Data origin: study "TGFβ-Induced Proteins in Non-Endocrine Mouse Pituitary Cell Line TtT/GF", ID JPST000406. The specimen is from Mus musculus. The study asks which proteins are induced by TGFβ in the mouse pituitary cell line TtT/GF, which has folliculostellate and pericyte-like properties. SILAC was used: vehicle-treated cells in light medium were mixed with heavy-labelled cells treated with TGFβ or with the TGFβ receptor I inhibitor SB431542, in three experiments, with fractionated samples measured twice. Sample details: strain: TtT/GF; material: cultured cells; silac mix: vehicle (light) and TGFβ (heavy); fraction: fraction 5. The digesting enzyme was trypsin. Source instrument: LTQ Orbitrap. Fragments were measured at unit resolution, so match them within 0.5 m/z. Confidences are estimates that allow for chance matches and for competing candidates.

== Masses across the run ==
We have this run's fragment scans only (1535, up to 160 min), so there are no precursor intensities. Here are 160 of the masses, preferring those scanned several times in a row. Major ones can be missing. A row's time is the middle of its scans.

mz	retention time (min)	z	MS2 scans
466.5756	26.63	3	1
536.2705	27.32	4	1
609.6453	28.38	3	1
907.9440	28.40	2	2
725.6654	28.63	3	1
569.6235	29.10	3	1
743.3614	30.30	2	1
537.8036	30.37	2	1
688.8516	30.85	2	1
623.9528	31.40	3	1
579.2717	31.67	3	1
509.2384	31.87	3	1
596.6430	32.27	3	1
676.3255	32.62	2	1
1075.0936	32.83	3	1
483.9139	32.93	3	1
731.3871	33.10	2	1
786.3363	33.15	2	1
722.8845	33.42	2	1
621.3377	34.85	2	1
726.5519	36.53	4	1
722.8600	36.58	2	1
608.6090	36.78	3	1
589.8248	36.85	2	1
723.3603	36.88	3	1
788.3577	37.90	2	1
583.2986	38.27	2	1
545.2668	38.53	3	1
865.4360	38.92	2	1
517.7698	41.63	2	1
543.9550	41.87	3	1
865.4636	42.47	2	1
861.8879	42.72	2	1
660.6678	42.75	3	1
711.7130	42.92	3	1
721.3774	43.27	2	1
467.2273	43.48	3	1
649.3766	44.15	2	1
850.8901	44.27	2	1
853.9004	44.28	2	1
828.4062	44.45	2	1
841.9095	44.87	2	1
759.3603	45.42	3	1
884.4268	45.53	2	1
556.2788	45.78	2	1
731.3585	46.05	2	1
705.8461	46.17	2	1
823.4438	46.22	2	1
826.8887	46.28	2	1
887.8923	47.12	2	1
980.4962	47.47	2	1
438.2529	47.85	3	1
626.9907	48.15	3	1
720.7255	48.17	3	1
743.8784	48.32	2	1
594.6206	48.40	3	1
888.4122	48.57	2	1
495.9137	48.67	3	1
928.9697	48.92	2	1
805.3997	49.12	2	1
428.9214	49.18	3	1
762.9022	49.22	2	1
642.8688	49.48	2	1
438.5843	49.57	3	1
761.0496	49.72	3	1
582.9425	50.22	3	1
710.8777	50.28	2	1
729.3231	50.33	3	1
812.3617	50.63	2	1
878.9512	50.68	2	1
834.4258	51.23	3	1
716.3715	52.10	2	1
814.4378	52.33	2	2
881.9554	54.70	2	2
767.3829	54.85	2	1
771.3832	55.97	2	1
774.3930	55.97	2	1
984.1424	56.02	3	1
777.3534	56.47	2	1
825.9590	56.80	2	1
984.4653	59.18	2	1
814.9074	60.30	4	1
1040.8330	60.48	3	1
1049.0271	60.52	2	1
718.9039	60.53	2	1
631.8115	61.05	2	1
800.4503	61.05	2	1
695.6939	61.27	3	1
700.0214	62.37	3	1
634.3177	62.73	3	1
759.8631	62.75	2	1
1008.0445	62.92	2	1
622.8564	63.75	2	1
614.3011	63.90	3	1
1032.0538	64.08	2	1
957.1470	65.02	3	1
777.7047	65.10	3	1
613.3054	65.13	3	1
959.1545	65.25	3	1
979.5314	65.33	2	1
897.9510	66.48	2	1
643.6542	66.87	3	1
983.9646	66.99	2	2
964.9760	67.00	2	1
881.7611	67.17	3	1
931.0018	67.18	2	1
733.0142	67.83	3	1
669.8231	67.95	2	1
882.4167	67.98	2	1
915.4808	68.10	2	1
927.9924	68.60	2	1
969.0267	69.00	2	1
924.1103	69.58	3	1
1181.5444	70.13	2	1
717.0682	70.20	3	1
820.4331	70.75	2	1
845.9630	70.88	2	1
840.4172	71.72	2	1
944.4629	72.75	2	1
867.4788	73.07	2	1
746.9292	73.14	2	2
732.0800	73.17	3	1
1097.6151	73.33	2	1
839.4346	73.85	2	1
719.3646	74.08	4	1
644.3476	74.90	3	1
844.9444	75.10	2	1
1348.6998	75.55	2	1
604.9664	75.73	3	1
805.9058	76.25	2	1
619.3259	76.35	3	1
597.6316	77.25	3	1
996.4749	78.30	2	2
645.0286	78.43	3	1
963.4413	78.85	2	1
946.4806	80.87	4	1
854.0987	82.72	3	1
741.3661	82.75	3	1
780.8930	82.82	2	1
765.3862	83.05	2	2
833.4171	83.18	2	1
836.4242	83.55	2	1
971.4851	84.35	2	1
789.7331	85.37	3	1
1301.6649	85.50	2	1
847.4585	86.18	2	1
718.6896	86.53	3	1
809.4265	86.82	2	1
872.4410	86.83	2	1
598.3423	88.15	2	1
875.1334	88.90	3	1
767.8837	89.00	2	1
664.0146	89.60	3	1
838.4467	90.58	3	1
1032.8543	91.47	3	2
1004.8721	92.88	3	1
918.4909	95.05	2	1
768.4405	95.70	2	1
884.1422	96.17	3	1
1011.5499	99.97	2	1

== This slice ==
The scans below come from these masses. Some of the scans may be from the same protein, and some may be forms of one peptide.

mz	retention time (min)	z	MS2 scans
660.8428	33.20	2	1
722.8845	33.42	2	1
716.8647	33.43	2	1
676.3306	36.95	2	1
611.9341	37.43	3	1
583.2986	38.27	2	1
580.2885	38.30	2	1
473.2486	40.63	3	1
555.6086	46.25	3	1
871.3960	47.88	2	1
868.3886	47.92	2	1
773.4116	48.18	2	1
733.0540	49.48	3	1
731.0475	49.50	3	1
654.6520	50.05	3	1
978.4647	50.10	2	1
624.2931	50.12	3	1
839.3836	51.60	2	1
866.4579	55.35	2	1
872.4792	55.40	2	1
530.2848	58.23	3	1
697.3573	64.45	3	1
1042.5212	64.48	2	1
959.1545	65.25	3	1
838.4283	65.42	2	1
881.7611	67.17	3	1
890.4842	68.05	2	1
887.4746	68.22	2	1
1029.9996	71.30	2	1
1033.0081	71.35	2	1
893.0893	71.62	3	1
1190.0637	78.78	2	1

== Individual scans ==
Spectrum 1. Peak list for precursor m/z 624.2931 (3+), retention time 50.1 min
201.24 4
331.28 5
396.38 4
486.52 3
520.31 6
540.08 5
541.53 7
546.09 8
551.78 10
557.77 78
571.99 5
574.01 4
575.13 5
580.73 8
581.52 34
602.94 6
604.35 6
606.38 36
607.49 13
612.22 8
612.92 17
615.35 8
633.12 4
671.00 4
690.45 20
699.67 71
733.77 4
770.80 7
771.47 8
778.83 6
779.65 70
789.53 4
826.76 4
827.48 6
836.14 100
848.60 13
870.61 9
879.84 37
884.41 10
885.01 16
What each peak is: 690.45 y6 | 396.38 y7²⁺ | 848.60 y8 | 606.38 y11²⁺ | 671.00 y12²⁺ | 699.67 y13²⁺ | 779.65 y14²⁺ | 836.14 y15²⁺ | 557.77 y15³⁺ | 879.84 y16²⁺ | 201.24 b2 | 615.35 y5-H2O | 551.78 y15-H2O³⁺ | 870.61 y16-H2O²⁺ | 771.47 b7-H2O
Candidate: LSLC(+57.02)GEESFGTGSDHIR(+6.02), secure, 99%
Protein: Phosphoglucomutase-1 (Pgm1, Q9D0F9)

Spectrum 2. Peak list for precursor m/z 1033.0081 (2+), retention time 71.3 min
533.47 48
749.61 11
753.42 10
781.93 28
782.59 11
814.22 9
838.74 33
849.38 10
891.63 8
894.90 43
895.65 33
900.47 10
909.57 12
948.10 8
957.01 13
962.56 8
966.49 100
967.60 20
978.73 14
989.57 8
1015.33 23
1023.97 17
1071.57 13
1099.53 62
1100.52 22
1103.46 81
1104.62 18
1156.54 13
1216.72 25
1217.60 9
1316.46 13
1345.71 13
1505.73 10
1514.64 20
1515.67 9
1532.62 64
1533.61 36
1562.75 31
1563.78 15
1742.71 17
What each peak is: 533.47 y5 | 749.61 y7 | 909.57 y8 | 966.49 y9 | 1103.46 y10 | 1216.72 y11 | 1345.71 y12 | 1505.73 y13 | 753.42 y13²⁺ | 1562.75 y14 | 781.93 y14²⁺ | 838.74 y15²⁺ | 894.90 y16²⁺ | 849.38 b7 | 962.56 b8 | 1099.53 b9 | 1156.54 b10 | 1316.46 b11 | 1532.62 b13 | 1742.71 b15 | 900.47 b16²⁺ | 957.01 b17²⁺ | 1514.64 b13-H2O | 1071.57 a9 | 1023.97 precursor-H2O²⁺ | 967.60 y9 iso1 | 1100.52 b9 iso1 | 1104.62 y10 iso1 | 1217.60 y11 iso1 | 1515.67 b13-H2O iso1 | 1533.61 b13 iso1 | 1563.78 y14 iso1
Candidate: FELLGC(+57.02)ELHGC(+57.02)SEPLGLK(+6.02), secure, 99%
Protein: Lactadherin (Mfge8, P21956)

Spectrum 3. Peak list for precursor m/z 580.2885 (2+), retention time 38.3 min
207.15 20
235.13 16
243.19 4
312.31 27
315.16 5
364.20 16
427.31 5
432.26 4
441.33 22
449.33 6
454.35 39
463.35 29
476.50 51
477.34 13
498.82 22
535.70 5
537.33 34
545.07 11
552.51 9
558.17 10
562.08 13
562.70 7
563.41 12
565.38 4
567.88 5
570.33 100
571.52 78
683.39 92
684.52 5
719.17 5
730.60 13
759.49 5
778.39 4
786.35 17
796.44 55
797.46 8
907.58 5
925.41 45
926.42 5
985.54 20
What each peak is: 312.31 y2 | 441.33 y3 | 570.33 y4 | 683.39 y5 | 796.44 y6 | 925.41 y7 | 463.35 y7²⁺ | 498.82 y8²⁺ | 235.13 b2 | 364.20 b3 | 985.54 b8 | 778.39 y6-H2O | 907.58 y7-H2O | 454.35 y7-H2O²⁺ | 207.15 a2 | 449.33 a4 | 684.52 y5 iso1 | 797.46 y6 iso1 | 926.42 y7 iso1
Candidate: YAELLEEHR, secure, 99%
Protein: Alpha-taxilin (Txlna, Q6PAM1)

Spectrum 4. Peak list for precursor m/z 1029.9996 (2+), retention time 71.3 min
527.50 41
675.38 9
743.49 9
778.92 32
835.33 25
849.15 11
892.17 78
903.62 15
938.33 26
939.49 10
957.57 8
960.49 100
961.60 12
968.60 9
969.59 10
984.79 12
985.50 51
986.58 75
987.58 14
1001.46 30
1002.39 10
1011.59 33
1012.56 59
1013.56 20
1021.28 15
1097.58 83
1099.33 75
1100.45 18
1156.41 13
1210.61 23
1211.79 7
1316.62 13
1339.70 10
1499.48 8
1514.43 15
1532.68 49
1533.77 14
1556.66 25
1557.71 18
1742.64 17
Against scan 2, the neutral mass is about 6.02 Da lighter. Shared peaks include scan 2's b7, b9, b10, b11, b13 and b15. Shifted by that mass: that scan's y5 to 527.50, y7 to 743.49, y8 to 903.62, y9 to 960.49, y10 to 1097.58.
What each peak is: 527.50 y5 | 743.49 y7 | 903.62 y8 | 960.49 y9 | 1097.58 y10 | 1210.61 y11 | 1339.70 y12 | 1499.48 y13 | 1556.66 y14 | 778.92 y14²⁺ | 835.33 y15²⁺ | 892.17 y16²⁺ | 849.15 b7 | 1099.33 b9 | 1156.41 b10 | 1316.62 b11 | 1532.68 b13 | 1742.64 b15 | 1021.28 precursor-H2O²⁺ | 961.60 y9 iso1 | 1100.45 b9 iso1 | 1211.79 y11 iso1 | 1533.77 b13 iso1 | 1557.71 y14 iso1
Candidate: FELLGC(+57.02)ELHGC(+57.02)SEPLGLK, secure, 99%
Protein: Lactadherin (Mfge8, P21956)

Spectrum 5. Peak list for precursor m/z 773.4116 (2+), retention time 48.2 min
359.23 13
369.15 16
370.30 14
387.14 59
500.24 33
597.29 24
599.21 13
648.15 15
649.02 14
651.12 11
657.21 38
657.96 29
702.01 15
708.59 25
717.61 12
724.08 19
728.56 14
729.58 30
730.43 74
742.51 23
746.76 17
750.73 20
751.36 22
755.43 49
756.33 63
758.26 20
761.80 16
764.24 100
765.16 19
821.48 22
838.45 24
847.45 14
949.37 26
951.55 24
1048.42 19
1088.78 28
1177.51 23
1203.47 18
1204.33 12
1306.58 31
What each peak is: 369.15 y3 | 597.29 y5 | 838.45 y7 | 951.55 y8 | 1088.78 y9 | 1203.47 y10 | 821.48 b7 | 949.37 b8 | 1048.42 b9 | 1177.51 b10 | 1306.58 b11 | 764.24 precursor-H2O²⁺ | 1204.33 y10 iso1
Candidate: TIQDHLLQVEESK(+6.02), secure, 99%
Protein: Nucleoprotein TPR (Tpr, F6ZDS4)

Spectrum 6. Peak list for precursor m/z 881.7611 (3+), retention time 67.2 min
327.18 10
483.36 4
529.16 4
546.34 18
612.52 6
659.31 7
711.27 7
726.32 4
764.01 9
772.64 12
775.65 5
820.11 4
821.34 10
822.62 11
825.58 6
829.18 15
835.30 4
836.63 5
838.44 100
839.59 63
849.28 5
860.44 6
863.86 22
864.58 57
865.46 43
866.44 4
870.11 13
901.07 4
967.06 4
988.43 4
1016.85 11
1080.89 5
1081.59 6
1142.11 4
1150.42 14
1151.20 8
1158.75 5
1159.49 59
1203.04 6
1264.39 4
What each peak is: 327.18 y3 | 483.36 y5 | 612.52 y6 | 711.27 y7 | 825.58 y8 | 988.43 y9 | 764.01 b14²⁺ | 967.06 b17²⁺ | 1016.85 b18²⁺ | 1159.49 b21²⁺ | 901.07 b16-H2O²⁺
Candidate: HVWLGETINGGSQFEYNVEGVSSK(+6.02), probable, 90%
Protein: Collagen alpha-2(I) chain (Col1a2, Q01149)

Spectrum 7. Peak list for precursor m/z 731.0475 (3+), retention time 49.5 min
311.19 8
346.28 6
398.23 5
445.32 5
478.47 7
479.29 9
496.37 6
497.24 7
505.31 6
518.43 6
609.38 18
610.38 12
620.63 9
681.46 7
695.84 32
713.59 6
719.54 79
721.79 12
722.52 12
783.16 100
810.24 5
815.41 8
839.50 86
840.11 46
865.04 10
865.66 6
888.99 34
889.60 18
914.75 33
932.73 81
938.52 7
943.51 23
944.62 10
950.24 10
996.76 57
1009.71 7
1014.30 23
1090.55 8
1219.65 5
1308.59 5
What each peak is: 346.28 y3 | 445.32 y4 | 681.46 y6 | 938.52 y8 | 1009.71 y9 | 505.31 y9²⁺ | 620.63 y11²⁺ | 783.16 y14²⁺ | 839.50 y15²⁺ | 888.99 y16²⁺ | 932.73 y17²⁺ | 996.76 y19²⁺ | 311.19 b4-NH3 | 398.23 b5-NH3 | 497.24 b6-NH3 | 609.38 b7-H2O | 518.43 b11-H2O²⁺ | 815.41 b16-H2O²⁺ | 865.04 b17-H2O²⁺ | 914.75 b18-H2O²⁺ | 950.24 b19-H2O²⁺ | 1014.30 b20-H2O²⁺
Candidate: QAGASVLPVETEAQEHVVAQK, secure, 99%
Protein: Band 4.1-like protein 2 (Epb41l2, O70318)

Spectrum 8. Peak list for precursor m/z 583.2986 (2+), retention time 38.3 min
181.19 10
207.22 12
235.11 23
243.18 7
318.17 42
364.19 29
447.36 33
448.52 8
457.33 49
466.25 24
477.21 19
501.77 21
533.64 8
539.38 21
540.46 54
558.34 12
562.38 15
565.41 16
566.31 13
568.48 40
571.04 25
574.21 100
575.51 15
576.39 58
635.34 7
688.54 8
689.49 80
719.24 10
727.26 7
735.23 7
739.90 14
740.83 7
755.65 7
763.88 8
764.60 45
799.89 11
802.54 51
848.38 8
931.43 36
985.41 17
Against scan 3, the neutral mass is about 6.02 Da heavier. The peaks in common include scan 3's b2, b3 and b8. Moved by the same mass: scan 3's y2 to 318.17, y3 to 447.36, y4 to 576.39, y5 to 689.49, y6 to 802.54.
What each peak is: 181.19 y1 | 318.17 y2 | 447.36 y3 | 576.39 y4 | 689.49 y5 | 802.54 y6 | 931.43 y7 | 466.25 y7²⁺ | 501.77 y8²⁺ | 235.11 b2 | 364.19 b3 | 477.21 b4 | 719.24 b6 | 848.38 b7 | 985.41 b8 | 558.34 y4-H2O | 207.22 a2 | 562.38 a5 | 574.21 precursor-H2O²⁺ | 448.52 y3 iso1
Candidate: YAELLEEHR(+6.02), secure, 99%
Protein: Alpha-taxilin (Txlna, Q6PAM1)

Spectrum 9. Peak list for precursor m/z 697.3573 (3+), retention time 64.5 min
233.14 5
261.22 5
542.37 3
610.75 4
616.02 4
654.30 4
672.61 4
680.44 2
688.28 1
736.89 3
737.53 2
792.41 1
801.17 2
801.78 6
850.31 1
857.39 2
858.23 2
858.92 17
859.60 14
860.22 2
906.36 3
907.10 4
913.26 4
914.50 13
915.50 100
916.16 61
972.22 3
What each peak is: 542.37 y9²⁺ | 616.02 y10²⁺ | 672.61 y11²⁺ | 736.89 y12²⁺ | 801.78 y13²⁺ | 858.92 y14²⁺ | 915.50 y15²⁺ | 610.75 y15³⁺ | 972.22 y16²⁺ | 261.22 b2 | 913.26 b15²⁺ | 233.14 a2
Candidate: FIIDEELFGQTHQHELK(+6.02), secure, 99%
Protein: E3 ubiquitin-protein ligase NEDD4 (Nedd4, P46935)

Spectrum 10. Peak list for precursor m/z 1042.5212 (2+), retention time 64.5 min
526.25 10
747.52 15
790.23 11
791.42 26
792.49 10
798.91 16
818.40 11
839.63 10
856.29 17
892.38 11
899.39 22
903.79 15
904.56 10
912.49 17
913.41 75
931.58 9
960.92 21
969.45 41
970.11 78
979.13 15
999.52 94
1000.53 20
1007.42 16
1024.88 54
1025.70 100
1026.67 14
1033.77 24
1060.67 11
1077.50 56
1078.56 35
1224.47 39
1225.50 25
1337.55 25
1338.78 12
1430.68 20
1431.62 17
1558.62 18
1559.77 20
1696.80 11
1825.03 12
Relative to scan 9, the neutral mass is about 6.02 Da lighter. Shared peaks include that scan's b15²⁺. Moved by the same mass, divided by the ion's charge: that scan's y14²⁺ to 856.29, y15²⁺ to 912.49.
What each peak is: 526.25 y4 | 791.42 y6 | 892.38 y7 | 1077.50 y9 | 1224.47 y10 | 1337.55 y11 | 856.29 y14²⁺ | 912.49 y15²⁺ | 747.52 b6 | 1007.42 b8 | 1430.68 b12 | 1558.62 b13 | 1825.03 b15 | 913.41 b15²⁺ | 969.45 b16²⁺ or y16²⁺ | 1033.77 precursor-H2O²⁺ | 792.49 y6 iso1 | 1078.56 y9 iso1 | 1225.50 y10 iso1 | 1431.62 b12 iso1 | 1559.77 b13 iso1
Candidate: FIIDEELFGQTHQHELK, secure, 99%
Protein: E3 ubiquitin-protein ligase NEDD4 (Nedd4, P46935)

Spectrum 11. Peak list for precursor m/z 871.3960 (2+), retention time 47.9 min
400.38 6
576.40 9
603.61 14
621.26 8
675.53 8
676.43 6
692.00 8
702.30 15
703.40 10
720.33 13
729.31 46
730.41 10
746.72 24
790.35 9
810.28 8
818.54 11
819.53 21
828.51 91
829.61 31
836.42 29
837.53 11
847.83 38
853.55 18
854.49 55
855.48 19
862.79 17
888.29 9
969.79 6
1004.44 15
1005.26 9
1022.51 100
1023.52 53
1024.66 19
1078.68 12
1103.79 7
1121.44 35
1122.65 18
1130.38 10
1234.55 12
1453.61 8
What each peak is: 836.42 y6 | 1022.51 y7 | 1121.44 y8 | 1234.55 y9 | 746.72 y12²⁺ | 790.35 y13²⁺ | 621.26 b6 | 720.33 b7 | 1004.44 y7-H2O | 702.30 b7-H2O | 888.29 b8-H2O | 837.53 y6 iso1 | 1005.26 y7-H2O iso1 | 1023.52 y7 iso1
Candidate: YSGAELVWC(+57.02)QEEHK(+6.02), secure, 99%
Protein: 2-oxoglutarate dehydrogenase-like, mitochondrial (Ogdhl, E9Q7L0)

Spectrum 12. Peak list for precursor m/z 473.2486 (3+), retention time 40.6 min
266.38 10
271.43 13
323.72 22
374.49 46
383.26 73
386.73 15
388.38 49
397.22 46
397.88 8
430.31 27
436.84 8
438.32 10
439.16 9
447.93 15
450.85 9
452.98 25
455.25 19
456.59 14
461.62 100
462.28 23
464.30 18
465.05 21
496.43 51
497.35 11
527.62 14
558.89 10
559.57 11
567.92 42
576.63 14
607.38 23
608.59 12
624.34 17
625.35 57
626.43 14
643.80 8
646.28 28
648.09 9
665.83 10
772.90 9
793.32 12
What each peak is: 266.38 y2 | 496.43 y4 | 625.35 y5 | 386.73 y6²⁺ | 430.31 y7²⁺ | 665.83 y11²⁺ | 646.28 b6 | 323.72 b6²⁺ | 793.32 b7 | 397.22 b7²⁺ | 461.62 b8²⁺ | 576.63 b10²⁺ | 607.38 y5-H2O | 388.38 b7-H2O²⁺ | 567.92 b10-H2O²⁺ | 497.35 y4 iso1 | 626.43 y5 iso1
Candidate: SPR(+6.02)PDSFETEIK(+6.02), secure, 99%
Protein: Rab3 GTPase-activating protein non-catalytic subunit (Rab3gap2, Q8BMG7)

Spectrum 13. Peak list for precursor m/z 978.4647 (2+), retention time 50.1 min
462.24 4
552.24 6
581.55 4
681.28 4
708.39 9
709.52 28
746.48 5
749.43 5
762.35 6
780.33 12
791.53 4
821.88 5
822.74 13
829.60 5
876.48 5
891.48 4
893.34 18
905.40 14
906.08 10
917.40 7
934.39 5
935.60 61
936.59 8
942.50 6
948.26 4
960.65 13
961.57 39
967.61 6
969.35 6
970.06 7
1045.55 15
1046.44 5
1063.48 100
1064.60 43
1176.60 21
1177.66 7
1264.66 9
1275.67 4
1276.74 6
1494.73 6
What each peak is: 462.24 y3 | 1063.48 y8 | 1176.60 y9 | 1275.67 y10 | 552.24 b4 | 681.28 b5 | 780.33 b6 | 893.34 b7 | 1264.66 b10 | 1494.73 b12 | 1045.55 y8-H2O | 762.35 b6-H2O | 876.48 b7-NH3 | 905.40 b14²⁺ or y14²⁺ | 1064.60 y8 iso1 | 1177.66 y9 iso1
Candidate: FFQEEVIPHHTEWEK, secure, 99%
Protein: Long-chain specific acyl-CoA dehydrogenase, mitochondrial (Acadl, P51174)

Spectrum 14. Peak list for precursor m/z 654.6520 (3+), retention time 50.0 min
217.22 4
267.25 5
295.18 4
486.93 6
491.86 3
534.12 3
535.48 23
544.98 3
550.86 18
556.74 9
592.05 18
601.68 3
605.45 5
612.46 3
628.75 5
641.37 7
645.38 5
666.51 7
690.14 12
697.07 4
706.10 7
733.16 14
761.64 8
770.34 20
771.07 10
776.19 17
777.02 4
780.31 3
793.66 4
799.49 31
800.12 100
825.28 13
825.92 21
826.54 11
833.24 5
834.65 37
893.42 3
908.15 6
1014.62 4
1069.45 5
Compared with scan 13, this peptide measures about 6.02 Da heavier. Shared peaks include that scan's b6 and b7. Shifted by that mass: scan 13's y8 to 1069.45.
What each peak is: 1069.45 y8 | 535.48 y8²⁺ | 592.05 y9²⁺ | 641.37 y10²⁺ | 706.10 y11²⁺ | 770.34 y12²⁺ | 834.65 y13²⁺ | 556.74 y13³⁺ | 908.15 y14²⁺ | 295.18 b2 | 780.31 b6 | 893.42 b7 | 825.28 y13-H2O²⁺ | 550.86 y13-H2O³⁺ | 267.25 a2
Candidate: FFQEEVIPHHTEWEK(+6.02), secure, 99%
Protein: Long-chain specific acyl-CoA dehydrogenase, mitochondrial (Acadl, P51174)

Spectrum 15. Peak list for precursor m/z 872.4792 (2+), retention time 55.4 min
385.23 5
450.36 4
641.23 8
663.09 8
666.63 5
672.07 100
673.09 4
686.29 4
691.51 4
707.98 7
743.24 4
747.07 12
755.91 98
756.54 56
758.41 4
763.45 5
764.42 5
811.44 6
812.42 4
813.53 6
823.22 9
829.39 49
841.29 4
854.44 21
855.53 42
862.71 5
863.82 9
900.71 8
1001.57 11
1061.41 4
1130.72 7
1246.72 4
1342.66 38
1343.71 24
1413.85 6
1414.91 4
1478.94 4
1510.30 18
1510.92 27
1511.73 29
What each peak is: 450.36 y4 | 666.63 y6 | 813.53 y7 | 900.71 y8 | 1001.57 y9 | 1130.72 y10 | 1342.66 y12 | 672.07 y12²⁺ | 1413.85 y13 | 1510.92 y14 | 755.91 y14²⁺ | 823.22 y15²⁺ | 743.24 b7 | 1478.94 b14 | 663.09 y12-H2O²⁺ | 747.07 y14-H2O²⁺ | 385.23 b4-NH3 | 1061.41 b10-NH3 | 863.82 precursor-H2O²⁺ | 1343.71 y12 iso1 | 1414.91 y13 iso1 | 1511.73 y14 iso1
Candidate: VK(+6.02)PAPDETSFSEALLK(+6.02), secure, 99%
Protein: Interleukin enhancer-binding factor 2 (Ilf2, Q9CXY6)

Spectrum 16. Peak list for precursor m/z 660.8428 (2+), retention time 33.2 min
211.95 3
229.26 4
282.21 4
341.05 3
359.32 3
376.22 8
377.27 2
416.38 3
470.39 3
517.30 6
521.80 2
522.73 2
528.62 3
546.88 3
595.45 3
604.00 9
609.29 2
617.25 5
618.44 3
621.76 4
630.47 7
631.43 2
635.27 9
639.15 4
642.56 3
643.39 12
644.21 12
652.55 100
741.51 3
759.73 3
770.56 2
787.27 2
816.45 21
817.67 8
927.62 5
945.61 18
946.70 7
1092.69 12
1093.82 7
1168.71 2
What each peak is: 282.21 y2 | 416.38 y3 | 517.30 y4 | 630.47 y5 | 816.45 y7 | 945.61 y8 | 1092.69 y9 | 546.88 y9²⁺ | 604.00 y10²⁺ | 229.26 b2 | 376.22 b3 | 1168.71 b10 | 741.51 y6-H2O | 927.62 y8-H2O | 359.32 b3-NH3 | 377.27 b3 iso1 | 631.43 y5 iso1 | 946.70 y8 iso1 | 1093.82 y9 iso1
Candidate: NNFEGEITK(+6.02)EK(+6.02), secure, 99%
Protein: Protein disulfide-isomerase (P4hb, P09103)

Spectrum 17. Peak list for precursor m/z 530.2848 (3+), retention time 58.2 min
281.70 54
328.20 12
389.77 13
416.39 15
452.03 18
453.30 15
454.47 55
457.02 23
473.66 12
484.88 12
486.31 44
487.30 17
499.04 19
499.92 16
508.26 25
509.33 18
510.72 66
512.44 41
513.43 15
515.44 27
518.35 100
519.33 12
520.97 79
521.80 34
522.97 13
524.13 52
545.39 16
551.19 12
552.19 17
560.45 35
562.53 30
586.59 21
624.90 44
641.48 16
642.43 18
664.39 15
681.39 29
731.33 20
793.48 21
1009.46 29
What each peak is: 328.20 y2 | 281.70 y4²⁺ | 389.77 y6²⁺ | 454.47 y7²⁺ | 510.72 y8²⁺ | 560.45 y9²⁺ | 624.90 y10²⁺ | 681.39 y11²⁺ | 731.33 y12²⁺ | 457.02 b8²⁺ | 545.39 y4-NH3 | 453.30 b4-NH3 | 664.39 b6-H2O | 793.48 b7-H2O | 562.53 y4 or b10²⁺
Candidate: QVIEVLETDPHFR(+6.02), secure, 99%
Protein: Nucleobindin-2 (Nucb2, P81117)

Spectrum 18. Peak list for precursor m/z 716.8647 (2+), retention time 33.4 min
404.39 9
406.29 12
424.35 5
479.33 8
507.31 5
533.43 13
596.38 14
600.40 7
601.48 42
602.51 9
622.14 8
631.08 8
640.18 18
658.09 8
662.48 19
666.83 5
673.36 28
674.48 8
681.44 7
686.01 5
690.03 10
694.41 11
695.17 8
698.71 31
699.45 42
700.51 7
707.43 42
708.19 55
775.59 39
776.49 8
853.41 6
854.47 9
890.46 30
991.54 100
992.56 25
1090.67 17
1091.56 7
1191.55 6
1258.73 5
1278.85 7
What each peak is: 404.39 y3 | 533.43 y4 | 662.48 y5 | 775.59 y6 | 890.46 y7 | 991.54 y8 | 1090.67 y9 | 596.38 y10²⁺ | 1278.85 y11 | 640.18 y11²⁺ | 1258.73 b12 | 631.08 y11-H2O²⁺ | 424.35 b5-H2O | 708.19 precursor-H2O²⁺ | 776.49 y6 iso1 | 992.56 y8 iso1 | 1091.56 y9 iso1
Candidate: GPSTVTDLEETKR, secure, 99%
Protein: AP-2 complex subunit alpha-2 (Ap2a2, P17427)

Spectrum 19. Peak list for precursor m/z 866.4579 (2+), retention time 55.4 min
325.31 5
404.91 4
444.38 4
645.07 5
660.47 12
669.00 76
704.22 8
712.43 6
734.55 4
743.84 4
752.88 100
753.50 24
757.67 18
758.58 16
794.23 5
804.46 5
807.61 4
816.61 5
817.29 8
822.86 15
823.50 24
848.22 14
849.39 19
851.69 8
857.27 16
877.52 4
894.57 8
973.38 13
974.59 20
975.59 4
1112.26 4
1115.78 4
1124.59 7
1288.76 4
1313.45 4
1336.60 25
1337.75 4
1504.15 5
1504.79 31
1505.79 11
What each peak is: 444.38 y4 | 660.47 y6 | 807.61 y7 | 894.57 y8 | 1124.59 y10 | 1336.60 y12 | 669.00 y12²⁺ | 1504.79 y14 | 752.88 y14²⁺ | 817.29 y15²⁺ | 325.31 b3 | 1288.76 b12 | 877.52 y8-NH3 | 857.27 precursor-H2O²⁺ | 1337.75 y12 iso1 | 1505.79 y14 iso1
Candidate: VKPAPDETSFSEALLK, secure, 99%
Protein: Interleukin enhancer-binding factor 2 (Ilf2, Q9CXY6)

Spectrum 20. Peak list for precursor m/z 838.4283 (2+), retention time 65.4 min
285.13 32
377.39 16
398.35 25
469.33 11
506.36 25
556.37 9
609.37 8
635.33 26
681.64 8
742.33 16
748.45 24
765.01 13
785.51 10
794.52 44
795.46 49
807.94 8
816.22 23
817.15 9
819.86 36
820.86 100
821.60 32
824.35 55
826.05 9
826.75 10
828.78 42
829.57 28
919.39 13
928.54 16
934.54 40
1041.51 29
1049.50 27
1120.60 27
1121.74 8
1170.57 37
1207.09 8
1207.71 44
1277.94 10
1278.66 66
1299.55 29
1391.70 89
What each peak is: 377.39 y3 | 506.36 y4 | 635.33 y5 | 748.45 y6 | 934.54 y7 | 1049.50 y8 | 1120.60 y9 | 1207.71 y10 | 1278.66 y11 | 1391.70 y12 | 765.01 y13²⁺ | 285.13 b2 | 398.35 b3 | 469.33 b4 | 556.37 b5 | 742.33 b7 | 928.54 b8 | 1041.51 b9 | 1170.57 b10 | 1299.55 b11 | 609.37 b6-H2O | 1121.74 y9 iso1
Candidate: FHLASADWIEEPVR(+6.02), secure, 99%
Protein: Large ribosomal subunit protein mL62 (Mrpl58, Q8R035)

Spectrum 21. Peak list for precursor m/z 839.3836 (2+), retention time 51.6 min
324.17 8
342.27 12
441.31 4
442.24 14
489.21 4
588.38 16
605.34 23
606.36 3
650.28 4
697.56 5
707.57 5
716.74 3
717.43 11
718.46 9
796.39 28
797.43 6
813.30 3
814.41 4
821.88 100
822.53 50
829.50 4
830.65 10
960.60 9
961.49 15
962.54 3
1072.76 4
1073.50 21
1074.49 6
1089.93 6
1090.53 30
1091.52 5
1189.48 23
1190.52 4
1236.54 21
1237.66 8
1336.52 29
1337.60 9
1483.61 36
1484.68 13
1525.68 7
What each peak is: 442.24 y3 | 605.34 y4 | 961.49 y7 | 1090.53 y8 | 1189.48 y9 | 1336.52 y10 | 1483.61 y11 | 342.27 b3 | 489.21 b4 | 588.38 b5 | 717.43 b6 | 960.60 b8 | 1073.50 b9 | 1236.54 b10 | 1525.68 b12 | 829.50 y6-NH3 | 324.17 b3-H2O | 814.41 b7-H2O | 830.65 precursor-H2O²⁺ | 606.36 y4 iso1 | 962.54 y7 iso1 | 1074.49 b9 iso1 | 1091.52 y8 iso1 | 1190.52 y9 iso1 | 1237.66 b10 iso1 | 1337.60 y10 iso1 | 1484.68 y11 iso1
Candidate: GHFFVEDQIYC(+57.02)EK(+6.02), secure, 99%
Protein: PDZ and LIM domain protein 1 (Pdlim1, O70400)

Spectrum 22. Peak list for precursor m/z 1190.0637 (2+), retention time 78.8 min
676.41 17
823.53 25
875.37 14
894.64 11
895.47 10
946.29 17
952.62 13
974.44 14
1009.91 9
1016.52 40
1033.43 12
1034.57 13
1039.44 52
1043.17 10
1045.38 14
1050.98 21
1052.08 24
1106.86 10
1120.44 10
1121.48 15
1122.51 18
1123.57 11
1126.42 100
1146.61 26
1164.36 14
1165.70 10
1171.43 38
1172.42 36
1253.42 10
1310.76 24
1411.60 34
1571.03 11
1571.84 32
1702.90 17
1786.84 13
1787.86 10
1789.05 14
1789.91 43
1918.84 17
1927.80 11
What each peak is: 676.41 y6 | 823.53 y7 | 952.62 y8 | 1039.44 y9 | 1310.76 y12 | 1411.60 y13 | 1571.84 y14 | 1702.90 y15 | 1789.91 y16 | 1918.84 y17 | 1016.52 y18²⁺ | 1052.08 y19²⁺ | 1927.80 b17 | 1043.17 y19-H2O²⁺
Candidate: YLALESMC(+57.02)TLASSEFSHEAVK(+6.02), secure, 99%
Protein: AP-2 complex subunit alpha-2 (Ap2a2, P17427) (or a close relative)

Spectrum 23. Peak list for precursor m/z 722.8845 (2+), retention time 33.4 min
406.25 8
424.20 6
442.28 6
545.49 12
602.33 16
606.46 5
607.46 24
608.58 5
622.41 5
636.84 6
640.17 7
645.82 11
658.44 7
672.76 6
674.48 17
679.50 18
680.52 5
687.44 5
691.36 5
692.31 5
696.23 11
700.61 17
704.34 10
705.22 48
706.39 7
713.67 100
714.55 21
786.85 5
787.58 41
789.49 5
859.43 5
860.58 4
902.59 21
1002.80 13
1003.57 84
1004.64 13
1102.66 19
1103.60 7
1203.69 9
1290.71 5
Against scan 18, the neutral mass is about 12.04 Da heavier. Shifted by that mass: that scan's y4 to 545.49, y5 to 674.48, y6 to 787.58, y7 to 902.59, y8 to 1003.57.
What each peak is: 545.49 y4 | 674.48 y5 | 787.58 y6 | 902.59 y7 | 1003.57 y8 | 1102.66 y9 | 1203.69 y10 | 602.33 y10²⁺ | 1290.71 y11 | 645.82 y11²⁺ | 442.28 b5 | 658.44 b7 | 424.20 b5-H2O | 713.67 precursor-H2O²⁺ | 1004.64 y8 iso1 | 1103.60 y9 iso1
Candidate: GPSTVTDLEETK(+6.02)R(+6.02), secure, 99%
Protein: AP-2 complex subunit alpha-2 (Ap2a2, P17427)

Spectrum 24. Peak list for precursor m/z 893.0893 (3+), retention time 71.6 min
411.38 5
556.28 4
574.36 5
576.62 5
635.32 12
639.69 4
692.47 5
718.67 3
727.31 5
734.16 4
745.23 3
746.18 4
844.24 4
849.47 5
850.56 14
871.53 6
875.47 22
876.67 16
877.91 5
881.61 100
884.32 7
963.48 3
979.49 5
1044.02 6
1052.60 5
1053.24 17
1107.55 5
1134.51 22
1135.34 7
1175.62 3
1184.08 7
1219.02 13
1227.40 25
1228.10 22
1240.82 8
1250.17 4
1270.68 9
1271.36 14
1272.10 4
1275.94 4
What each peak is: 635.32 y5 | 979.49 y8 | 1107.55 y9 | 1052.60 y18²⁺ | 1227.40 y21²⁺ | 1270.68 y22²⁺ | 574.36 b5 | 556.28 b5-H2O | 963.48 b17-H2O²⁺ | 1134.51 y19²⁺ or b20²⁺
Candidate: HSSVYPTQEELEAVQNMVSHTER(+6.02), secure, 99%
Protein: Interleukin enhancer-binding factor 3 (Ilf3, Q9Z1X4)

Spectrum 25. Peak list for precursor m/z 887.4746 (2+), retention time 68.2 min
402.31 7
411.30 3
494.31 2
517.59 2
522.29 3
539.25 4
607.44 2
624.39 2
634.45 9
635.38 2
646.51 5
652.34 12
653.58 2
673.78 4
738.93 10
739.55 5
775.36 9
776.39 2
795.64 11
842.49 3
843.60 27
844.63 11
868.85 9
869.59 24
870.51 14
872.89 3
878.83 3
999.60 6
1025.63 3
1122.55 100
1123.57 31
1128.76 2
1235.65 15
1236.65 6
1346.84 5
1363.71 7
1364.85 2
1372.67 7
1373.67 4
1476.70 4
What each peak is: 402.31 y3 | 646.51 y5 | 775.36 y6 | 1025.63 y8 | 1122.55 y9 | 1235.65 y10 | 1363.71 y11 | 1476.70 y12 | 738.93 y12²⁺ | 795.64 y13²⁺ | 411.30 b4 | 539.25 b5 | 652.34 b6 | 999.60 b9 | 1128.76 b10 | 1372.67 b12 | 522.29 b5-NH3 | 634.45 b6-H2O | 869.59 b8-NH3 | 624.39 a6 | 776.39 y6 iso1 | 870.51 b8-NH3 iso1 | 1123.57 y9 iso1 | 1236.65 y10 iso1 | 1364.85 y11 iso1 | 1373.67 b12 iso1
Candidate: SPLLQLPHIEEDNLR, secure, 99%
Protein: Translocation protein SEC63 homolog (Sec63, Q8VHE0)

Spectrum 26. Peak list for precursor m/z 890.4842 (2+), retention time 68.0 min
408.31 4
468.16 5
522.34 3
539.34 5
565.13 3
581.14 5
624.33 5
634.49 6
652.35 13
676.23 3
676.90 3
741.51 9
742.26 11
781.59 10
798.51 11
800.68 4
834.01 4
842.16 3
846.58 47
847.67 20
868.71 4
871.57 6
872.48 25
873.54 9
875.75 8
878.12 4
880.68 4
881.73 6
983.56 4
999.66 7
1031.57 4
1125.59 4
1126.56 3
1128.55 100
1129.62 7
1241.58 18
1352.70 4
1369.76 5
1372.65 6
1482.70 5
Against scan 25, this peptide measures about 6.02 Da heavier. Recurring here: scan 25's b5, b9 and b12. Moved by the same mass: scan 25's y3 to 408.31, y8 to 1031.57, y9 to 1128.55, y10 to 1241.58, y11 to 1369.76.
What each peak is: 408.31 y3 | 1031.57 y8 | 1128.55 y9 | 1241.58 y10 | 1369.76 y11 | 1482.70 y12 | 742.26 y12²⁺ | 798.51 y13²⁺ | 846.58 y14²⁺ | 539.34 b5 | 999.66 b9 | 1372.65 b12 | 1352.70 y11-NH3 | 522.34 b5-NH3 | 624.33 a6 | 652.35 y5 or b6 | 1129.62 y9 iso1
Candidate: SPLLQLPHIEEDNLR(+6.02), secure, 99%
Protein: Translocation protein SEC63 homolog (Sec63, Q8VHE0)

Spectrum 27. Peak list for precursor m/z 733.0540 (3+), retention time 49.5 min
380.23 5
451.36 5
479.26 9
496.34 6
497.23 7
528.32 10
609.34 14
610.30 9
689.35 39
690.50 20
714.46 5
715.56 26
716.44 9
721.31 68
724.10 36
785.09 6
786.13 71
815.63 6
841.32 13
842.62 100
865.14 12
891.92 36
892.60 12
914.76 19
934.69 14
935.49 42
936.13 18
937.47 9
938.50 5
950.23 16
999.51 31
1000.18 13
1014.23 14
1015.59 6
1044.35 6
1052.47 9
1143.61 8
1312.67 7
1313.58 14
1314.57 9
Against scan 7, this peptide measures about 6.02 Da heavier. Shifted by that mass, divided by the ion's charge: scan 7's y4 to 451.36, y9 to 1015.59, y14²⁺ to 786.13, y15²⁺ to 842.62, y16²⁺ to 891.92.
What each peak is: 451.36 y4 | 1015.59 y9 | 786.13 y14²⁺ | 842.62 y15²⁺ | 891.92 y16²⁺ | 935.49 y17²⁺ | 999.51 y19²⁺ | 496.34 b6-H2O | 497.23 b6-NH3 | 609.34 b7-H2O | 815.63 b16-H2O²⁺ | 865.14 b17-H2O²⁺ | 914.76 b18-H2O²⁺ | 950.23 b19-H2O²⁺ | 1014.23 b20-H2O²⁺
Candidate: QAGASVLPVETEAQEHVVAQK(+6.02), probable, 90%
Protein: Band 4.1-like protein 2 (Epb41l2, O70318)

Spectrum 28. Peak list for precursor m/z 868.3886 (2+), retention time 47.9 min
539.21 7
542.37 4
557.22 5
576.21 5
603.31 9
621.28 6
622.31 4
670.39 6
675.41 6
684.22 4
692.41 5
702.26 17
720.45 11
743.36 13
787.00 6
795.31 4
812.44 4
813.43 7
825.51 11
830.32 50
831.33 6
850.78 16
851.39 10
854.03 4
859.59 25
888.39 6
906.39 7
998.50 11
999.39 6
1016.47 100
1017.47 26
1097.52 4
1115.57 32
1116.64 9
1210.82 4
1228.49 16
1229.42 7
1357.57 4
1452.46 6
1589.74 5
Relative to scan 11, the neutral mass is about 6.01 Da lighter. Shared peaks include scan 11's b6 and b7. Moved by the same mass, divided by the ion's charge: scan 11's y6 to 830.32, y7 to 1016.47, y8 to 1115.57, y9 to 1228.49, y12²⁺ to 743.36.
What each peak is: 542.37 y4 | 670.39 y5 | 830.32 y6 | 1016.47 y7 | 1115.57 y8 | 1228.49 y9 | 1357.57 y10 | 743.36 y12²⁺ | 621.28 b6 | 720.45 b7 | 906.39 b8 | 1452.46 b12 | 1589.74 b13 | 812.44 y6-H2O | 813.43 y6-NH3 | 998.50 y7-H2O | 1097.52 y8-H2O | 603.31 b6-H2O | 702.26 b7-H2O | 888.39 b8-H2O | 692.41 a7 | 859.59 precursor-H2O²⁺ | 831.33 y6 iso1 | 1017.47 y7 iso1 | 1116.64 y8 iso1 | 1229.42 y9 iso1
Candidate: YSGAELVWC(+57.02)QEEHK, secure, 99%
Protein: 2-oxoglutarate dehydrogenase-like, mitochondrial (Ogdhl, E9Q7L0)

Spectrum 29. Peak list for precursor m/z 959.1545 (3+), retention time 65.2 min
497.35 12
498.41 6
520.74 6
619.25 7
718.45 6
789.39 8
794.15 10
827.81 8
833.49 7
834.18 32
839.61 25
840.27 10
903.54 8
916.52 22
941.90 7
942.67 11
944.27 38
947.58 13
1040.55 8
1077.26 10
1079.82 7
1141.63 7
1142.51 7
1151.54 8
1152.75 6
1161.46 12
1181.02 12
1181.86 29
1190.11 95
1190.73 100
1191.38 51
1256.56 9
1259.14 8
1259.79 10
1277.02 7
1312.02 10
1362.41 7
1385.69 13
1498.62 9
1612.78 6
What each peak is: 718.45 y6 | 789.39 y7 | 903.54 y8 | 1040.55 y9 | 520.74 y9²⁺ | 1256.56 y11 | 1385.69 y12 | 1498.62 y13 | 1077.26 y19²⁺ | 1141.63 y20²⁺ | 1190.11 y21²⁺ | 794.15 y21³⁺ | 839.61 y22³⁺ | 497.35 b4 | 1151.54 b10 | 1079.82 b19²⁺ | 1161.46 b20²⁺ | 1312.02 b23²⁺ | 1362.41 b24²⁺ | 1181.02 y21-H2O²⁺
Candidate: FVIHPESNNLIIIETDHNAYTEATK(+6.02), secure, 99%
Protein: Splicing factor 3B subunit 3 (Sf3b3, Q921M3)

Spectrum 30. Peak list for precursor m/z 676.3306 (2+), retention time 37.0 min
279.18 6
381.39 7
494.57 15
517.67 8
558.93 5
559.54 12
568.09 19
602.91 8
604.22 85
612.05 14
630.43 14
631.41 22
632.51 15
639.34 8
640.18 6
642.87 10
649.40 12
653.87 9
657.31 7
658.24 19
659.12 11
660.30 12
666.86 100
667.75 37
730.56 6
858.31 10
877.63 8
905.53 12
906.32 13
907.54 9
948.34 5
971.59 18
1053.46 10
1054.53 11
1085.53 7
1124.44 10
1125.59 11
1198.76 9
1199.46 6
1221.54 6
What each peak is: 381.39 y3 | 494.57 y4 | 631.41 y5 | 730.56 y6 | 877.63 y7 | 858.31 b7 | 971.59 b8 | 1085.53 b9 | 1199.46 b10 | 559.54 y9-H2O²⁺ | 604.22 b5-H2O | 666.86 precursor-H2O²⁺
Candidate: SEEEFVHINNK(+6.02), secure, 99%
Protein: Lysine--tRNA ligase (Kars1, Q99MN1)

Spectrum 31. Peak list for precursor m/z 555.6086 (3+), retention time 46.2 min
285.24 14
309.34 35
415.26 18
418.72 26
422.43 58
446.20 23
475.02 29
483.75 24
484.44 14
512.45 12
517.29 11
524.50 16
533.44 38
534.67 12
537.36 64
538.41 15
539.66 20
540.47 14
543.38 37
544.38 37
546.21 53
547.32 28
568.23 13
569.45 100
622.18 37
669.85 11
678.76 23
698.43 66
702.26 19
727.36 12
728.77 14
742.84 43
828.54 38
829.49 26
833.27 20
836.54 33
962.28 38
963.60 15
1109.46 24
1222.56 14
What each peak is: 309.34 y2 | 422.43 y3 | 569.45 y4 | 285.24 y4²⁺ | 698.43 y5 | 415.26 y6²⁺ | 544.38 y8²⁺ | 836.54 b7 | 418.72 b7²⁺ | 484.44 b8²⁺ | 622.18 b10²⁺ | 678.76 b11²⁺ | 742.84 b12²⁺ | 669.85 b11-H2O²⁺
Candidate: K(+6.02)PMSQEEMEFIQR(+6.02), secure, 99%
Protein: Alpha-ketoglutarate dehydrogenase component 4 (Kgd4, Q9CQX8)

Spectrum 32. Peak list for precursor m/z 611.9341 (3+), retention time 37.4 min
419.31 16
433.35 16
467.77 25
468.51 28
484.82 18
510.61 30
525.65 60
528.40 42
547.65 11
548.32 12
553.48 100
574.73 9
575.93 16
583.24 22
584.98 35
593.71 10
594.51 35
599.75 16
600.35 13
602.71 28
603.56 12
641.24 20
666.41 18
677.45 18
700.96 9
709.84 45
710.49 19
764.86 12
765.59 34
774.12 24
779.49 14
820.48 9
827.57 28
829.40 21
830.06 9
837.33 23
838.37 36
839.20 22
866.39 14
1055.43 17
What each peak is: 433.35 y3 | 548.32 y4 | 677.45 y5 | 837.33 y6 | 419.31 y6²⁺ | 484.82 y7²⁺ | 1055.43 y8 | 528.40 y8²⁺ | 584.98 y9²⁺ | 641.24 y10²⁺ | 709.84 y11²⁺ | 774.12 y12²⁺ | 838.37 y13²⁺ | 583.24 y14³⁺ | 553.48 b5 | 666.41 b6 | 779.49 b7 | 866.39 b8 | 827.57 b14²⁺
Candidate: SAEQHLISMC(+57.02)EDHDR(+6.02), secure, 99%
Protein: Bifunctional UDP-N-acetylglucosamine 2-epimerase/N-acetylmannosamine kinase (Gne, Q91WG8)

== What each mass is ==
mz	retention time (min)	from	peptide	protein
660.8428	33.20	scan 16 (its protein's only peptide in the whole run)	NNFEGEITK(+6.02)EK(+6.02)	P4hb (rests on one peptide)
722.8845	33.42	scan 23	GPSTVTDLEETK(+6.02)R(+6.02)	Ap2a2
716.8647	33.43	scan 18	GPSTVTDLEETKR	Ap2a2
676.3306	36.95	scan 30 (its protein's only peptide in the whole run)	SEEEFVHINNK(+6.02)	Kars1 (rests on one peptide)
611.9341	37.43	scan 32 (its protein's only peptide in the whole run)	SAEQHLISMC(+57.02)EDHDR(+6.02)	Gne (rests on one peptide)
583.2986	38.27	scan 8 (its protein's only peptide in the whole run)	YAELLEEHR(+6.02)	Txlna (rests on one peptide)
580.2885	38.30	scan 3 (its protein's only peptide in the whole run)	YAELLEEHR	Txlna (rests on one peptide)
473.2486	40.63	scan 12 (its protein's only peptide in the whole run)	SPR(+6.02)PDSFETEIK(+6.02)	Rab3gap2 (rests on one peptide)
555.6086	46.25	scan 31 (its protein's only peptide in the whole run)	K(+6.02)PMSQEEMEFIQR(+6.02)	Kgd4 (rests on one peptide)
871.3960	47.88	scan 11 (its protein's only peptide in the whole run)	YSGAELVWC(+57.02)QEEHK(+6.02)	Ogdhl (rests on one peptide)
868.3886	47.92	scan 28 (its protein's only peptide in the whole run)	YSGAELVWC(+57.02)QEEHK	Ogdhl (rests on one peptide)
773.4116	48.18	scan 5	TIQDHLLQVEESK(+6.02)	Tpr
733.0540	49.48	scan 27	QAGASVLPVETEAQEHVVAQK(+6.02)	Epb41l2
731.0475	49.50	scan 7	QAGASVLPVETEAQEHVVAQK	Epb41l2
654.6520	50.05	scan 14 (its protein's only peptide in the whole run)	FFQEEVIPHHTEWEK(+6.02)	Acadl (rests on one peptide)
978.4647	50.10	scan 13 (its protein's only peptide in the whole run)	FFQEEVIPHHTEWEK	Acadl (rests on one peptide)
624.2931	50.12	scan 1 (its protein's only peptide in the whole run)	LSLC(+57.02)GEESFGTGSDHIR(+6.02)	Pgm1 (rests on one peptide)
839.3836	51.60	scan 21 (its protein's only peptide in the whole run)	GHFFVEDQIYC(+57.02)EK(+6.02)	Pdlim1 (rests on one peptide)
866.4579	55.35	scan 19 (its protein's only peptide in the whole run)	VKPAPDETSFSEALLK	Ilf2 (rests on one peptide)
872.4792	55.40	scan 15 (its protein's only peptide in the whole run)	VK(+6.02)PAPDETSFSEALLK(+6.02)	Ilf2 (rests on one peptide)
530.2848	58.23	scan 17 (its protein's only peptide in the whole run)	QVIEVLETDPHFR(+6.02)	Nucb2 (rests on one peptide)
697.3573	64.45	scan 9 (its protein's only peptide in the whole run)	FIIDEELFGQTHQHELK(+6.02)	Nedd4 (rests on one peptide)
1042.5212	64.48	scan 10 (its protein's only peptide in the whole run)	FIIDEELFGQTHQHELK	Nedd4 (rests on one peptide)
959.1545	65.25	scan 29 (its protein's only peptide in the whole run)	FVIHPESNNLIIIETDHNAYTEATK(+6.02)	Sf3b3 (rests on one peptide)
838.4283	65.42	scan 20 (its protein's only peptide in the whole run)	FHLASADWIEEPVR(+6.02)	Mrpl58 (rests on one peptide)
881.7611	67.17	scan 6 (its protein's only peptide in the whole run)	HVWLGETINGGSQFEYNVEGVSSK(+6.02)	Col1a2 (rests on one peptide)
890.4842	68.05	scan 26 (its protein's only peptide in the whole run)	SPLLQLPHIEEDNLR(+6.02)	Sec63 (rests on one peptide)
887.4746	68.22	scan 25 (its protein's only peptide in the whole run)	SPLLQLPHIEEDNLR	Sec63 (rests on one peptide)
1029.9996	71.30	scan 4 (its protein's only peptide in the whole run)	FELLGC(+57.02)ELHGC(+57.02)SEPLGLK	Mfge8 (rests on one peptide)
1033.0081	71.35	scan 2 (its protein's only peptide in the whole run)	FELLGC(+57.02)ELHGC(+57.02)SEPLGLK(+6.02)	Mfge8 (rests on one peptide)
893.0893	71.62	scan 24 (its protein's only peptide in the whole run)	HSSVYPTQEELEAVQNMVSHTER(+6.02)	Ilf3 (rests on one peptide)
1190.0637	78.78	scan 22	YLALESMC(+57.02)TLASSEFSHEAVK(+6.02)	Ap2a2 (or a close relative)

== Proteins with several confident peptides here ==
- Scans 18, 22 and 23: 2 peptides of AP-2 complex subunit alpha-2 (Ap2a2, P17427). These scans cover residues 346-366 and 620-632 of its 938 residues. 1 of the peptides could also come from a close relative.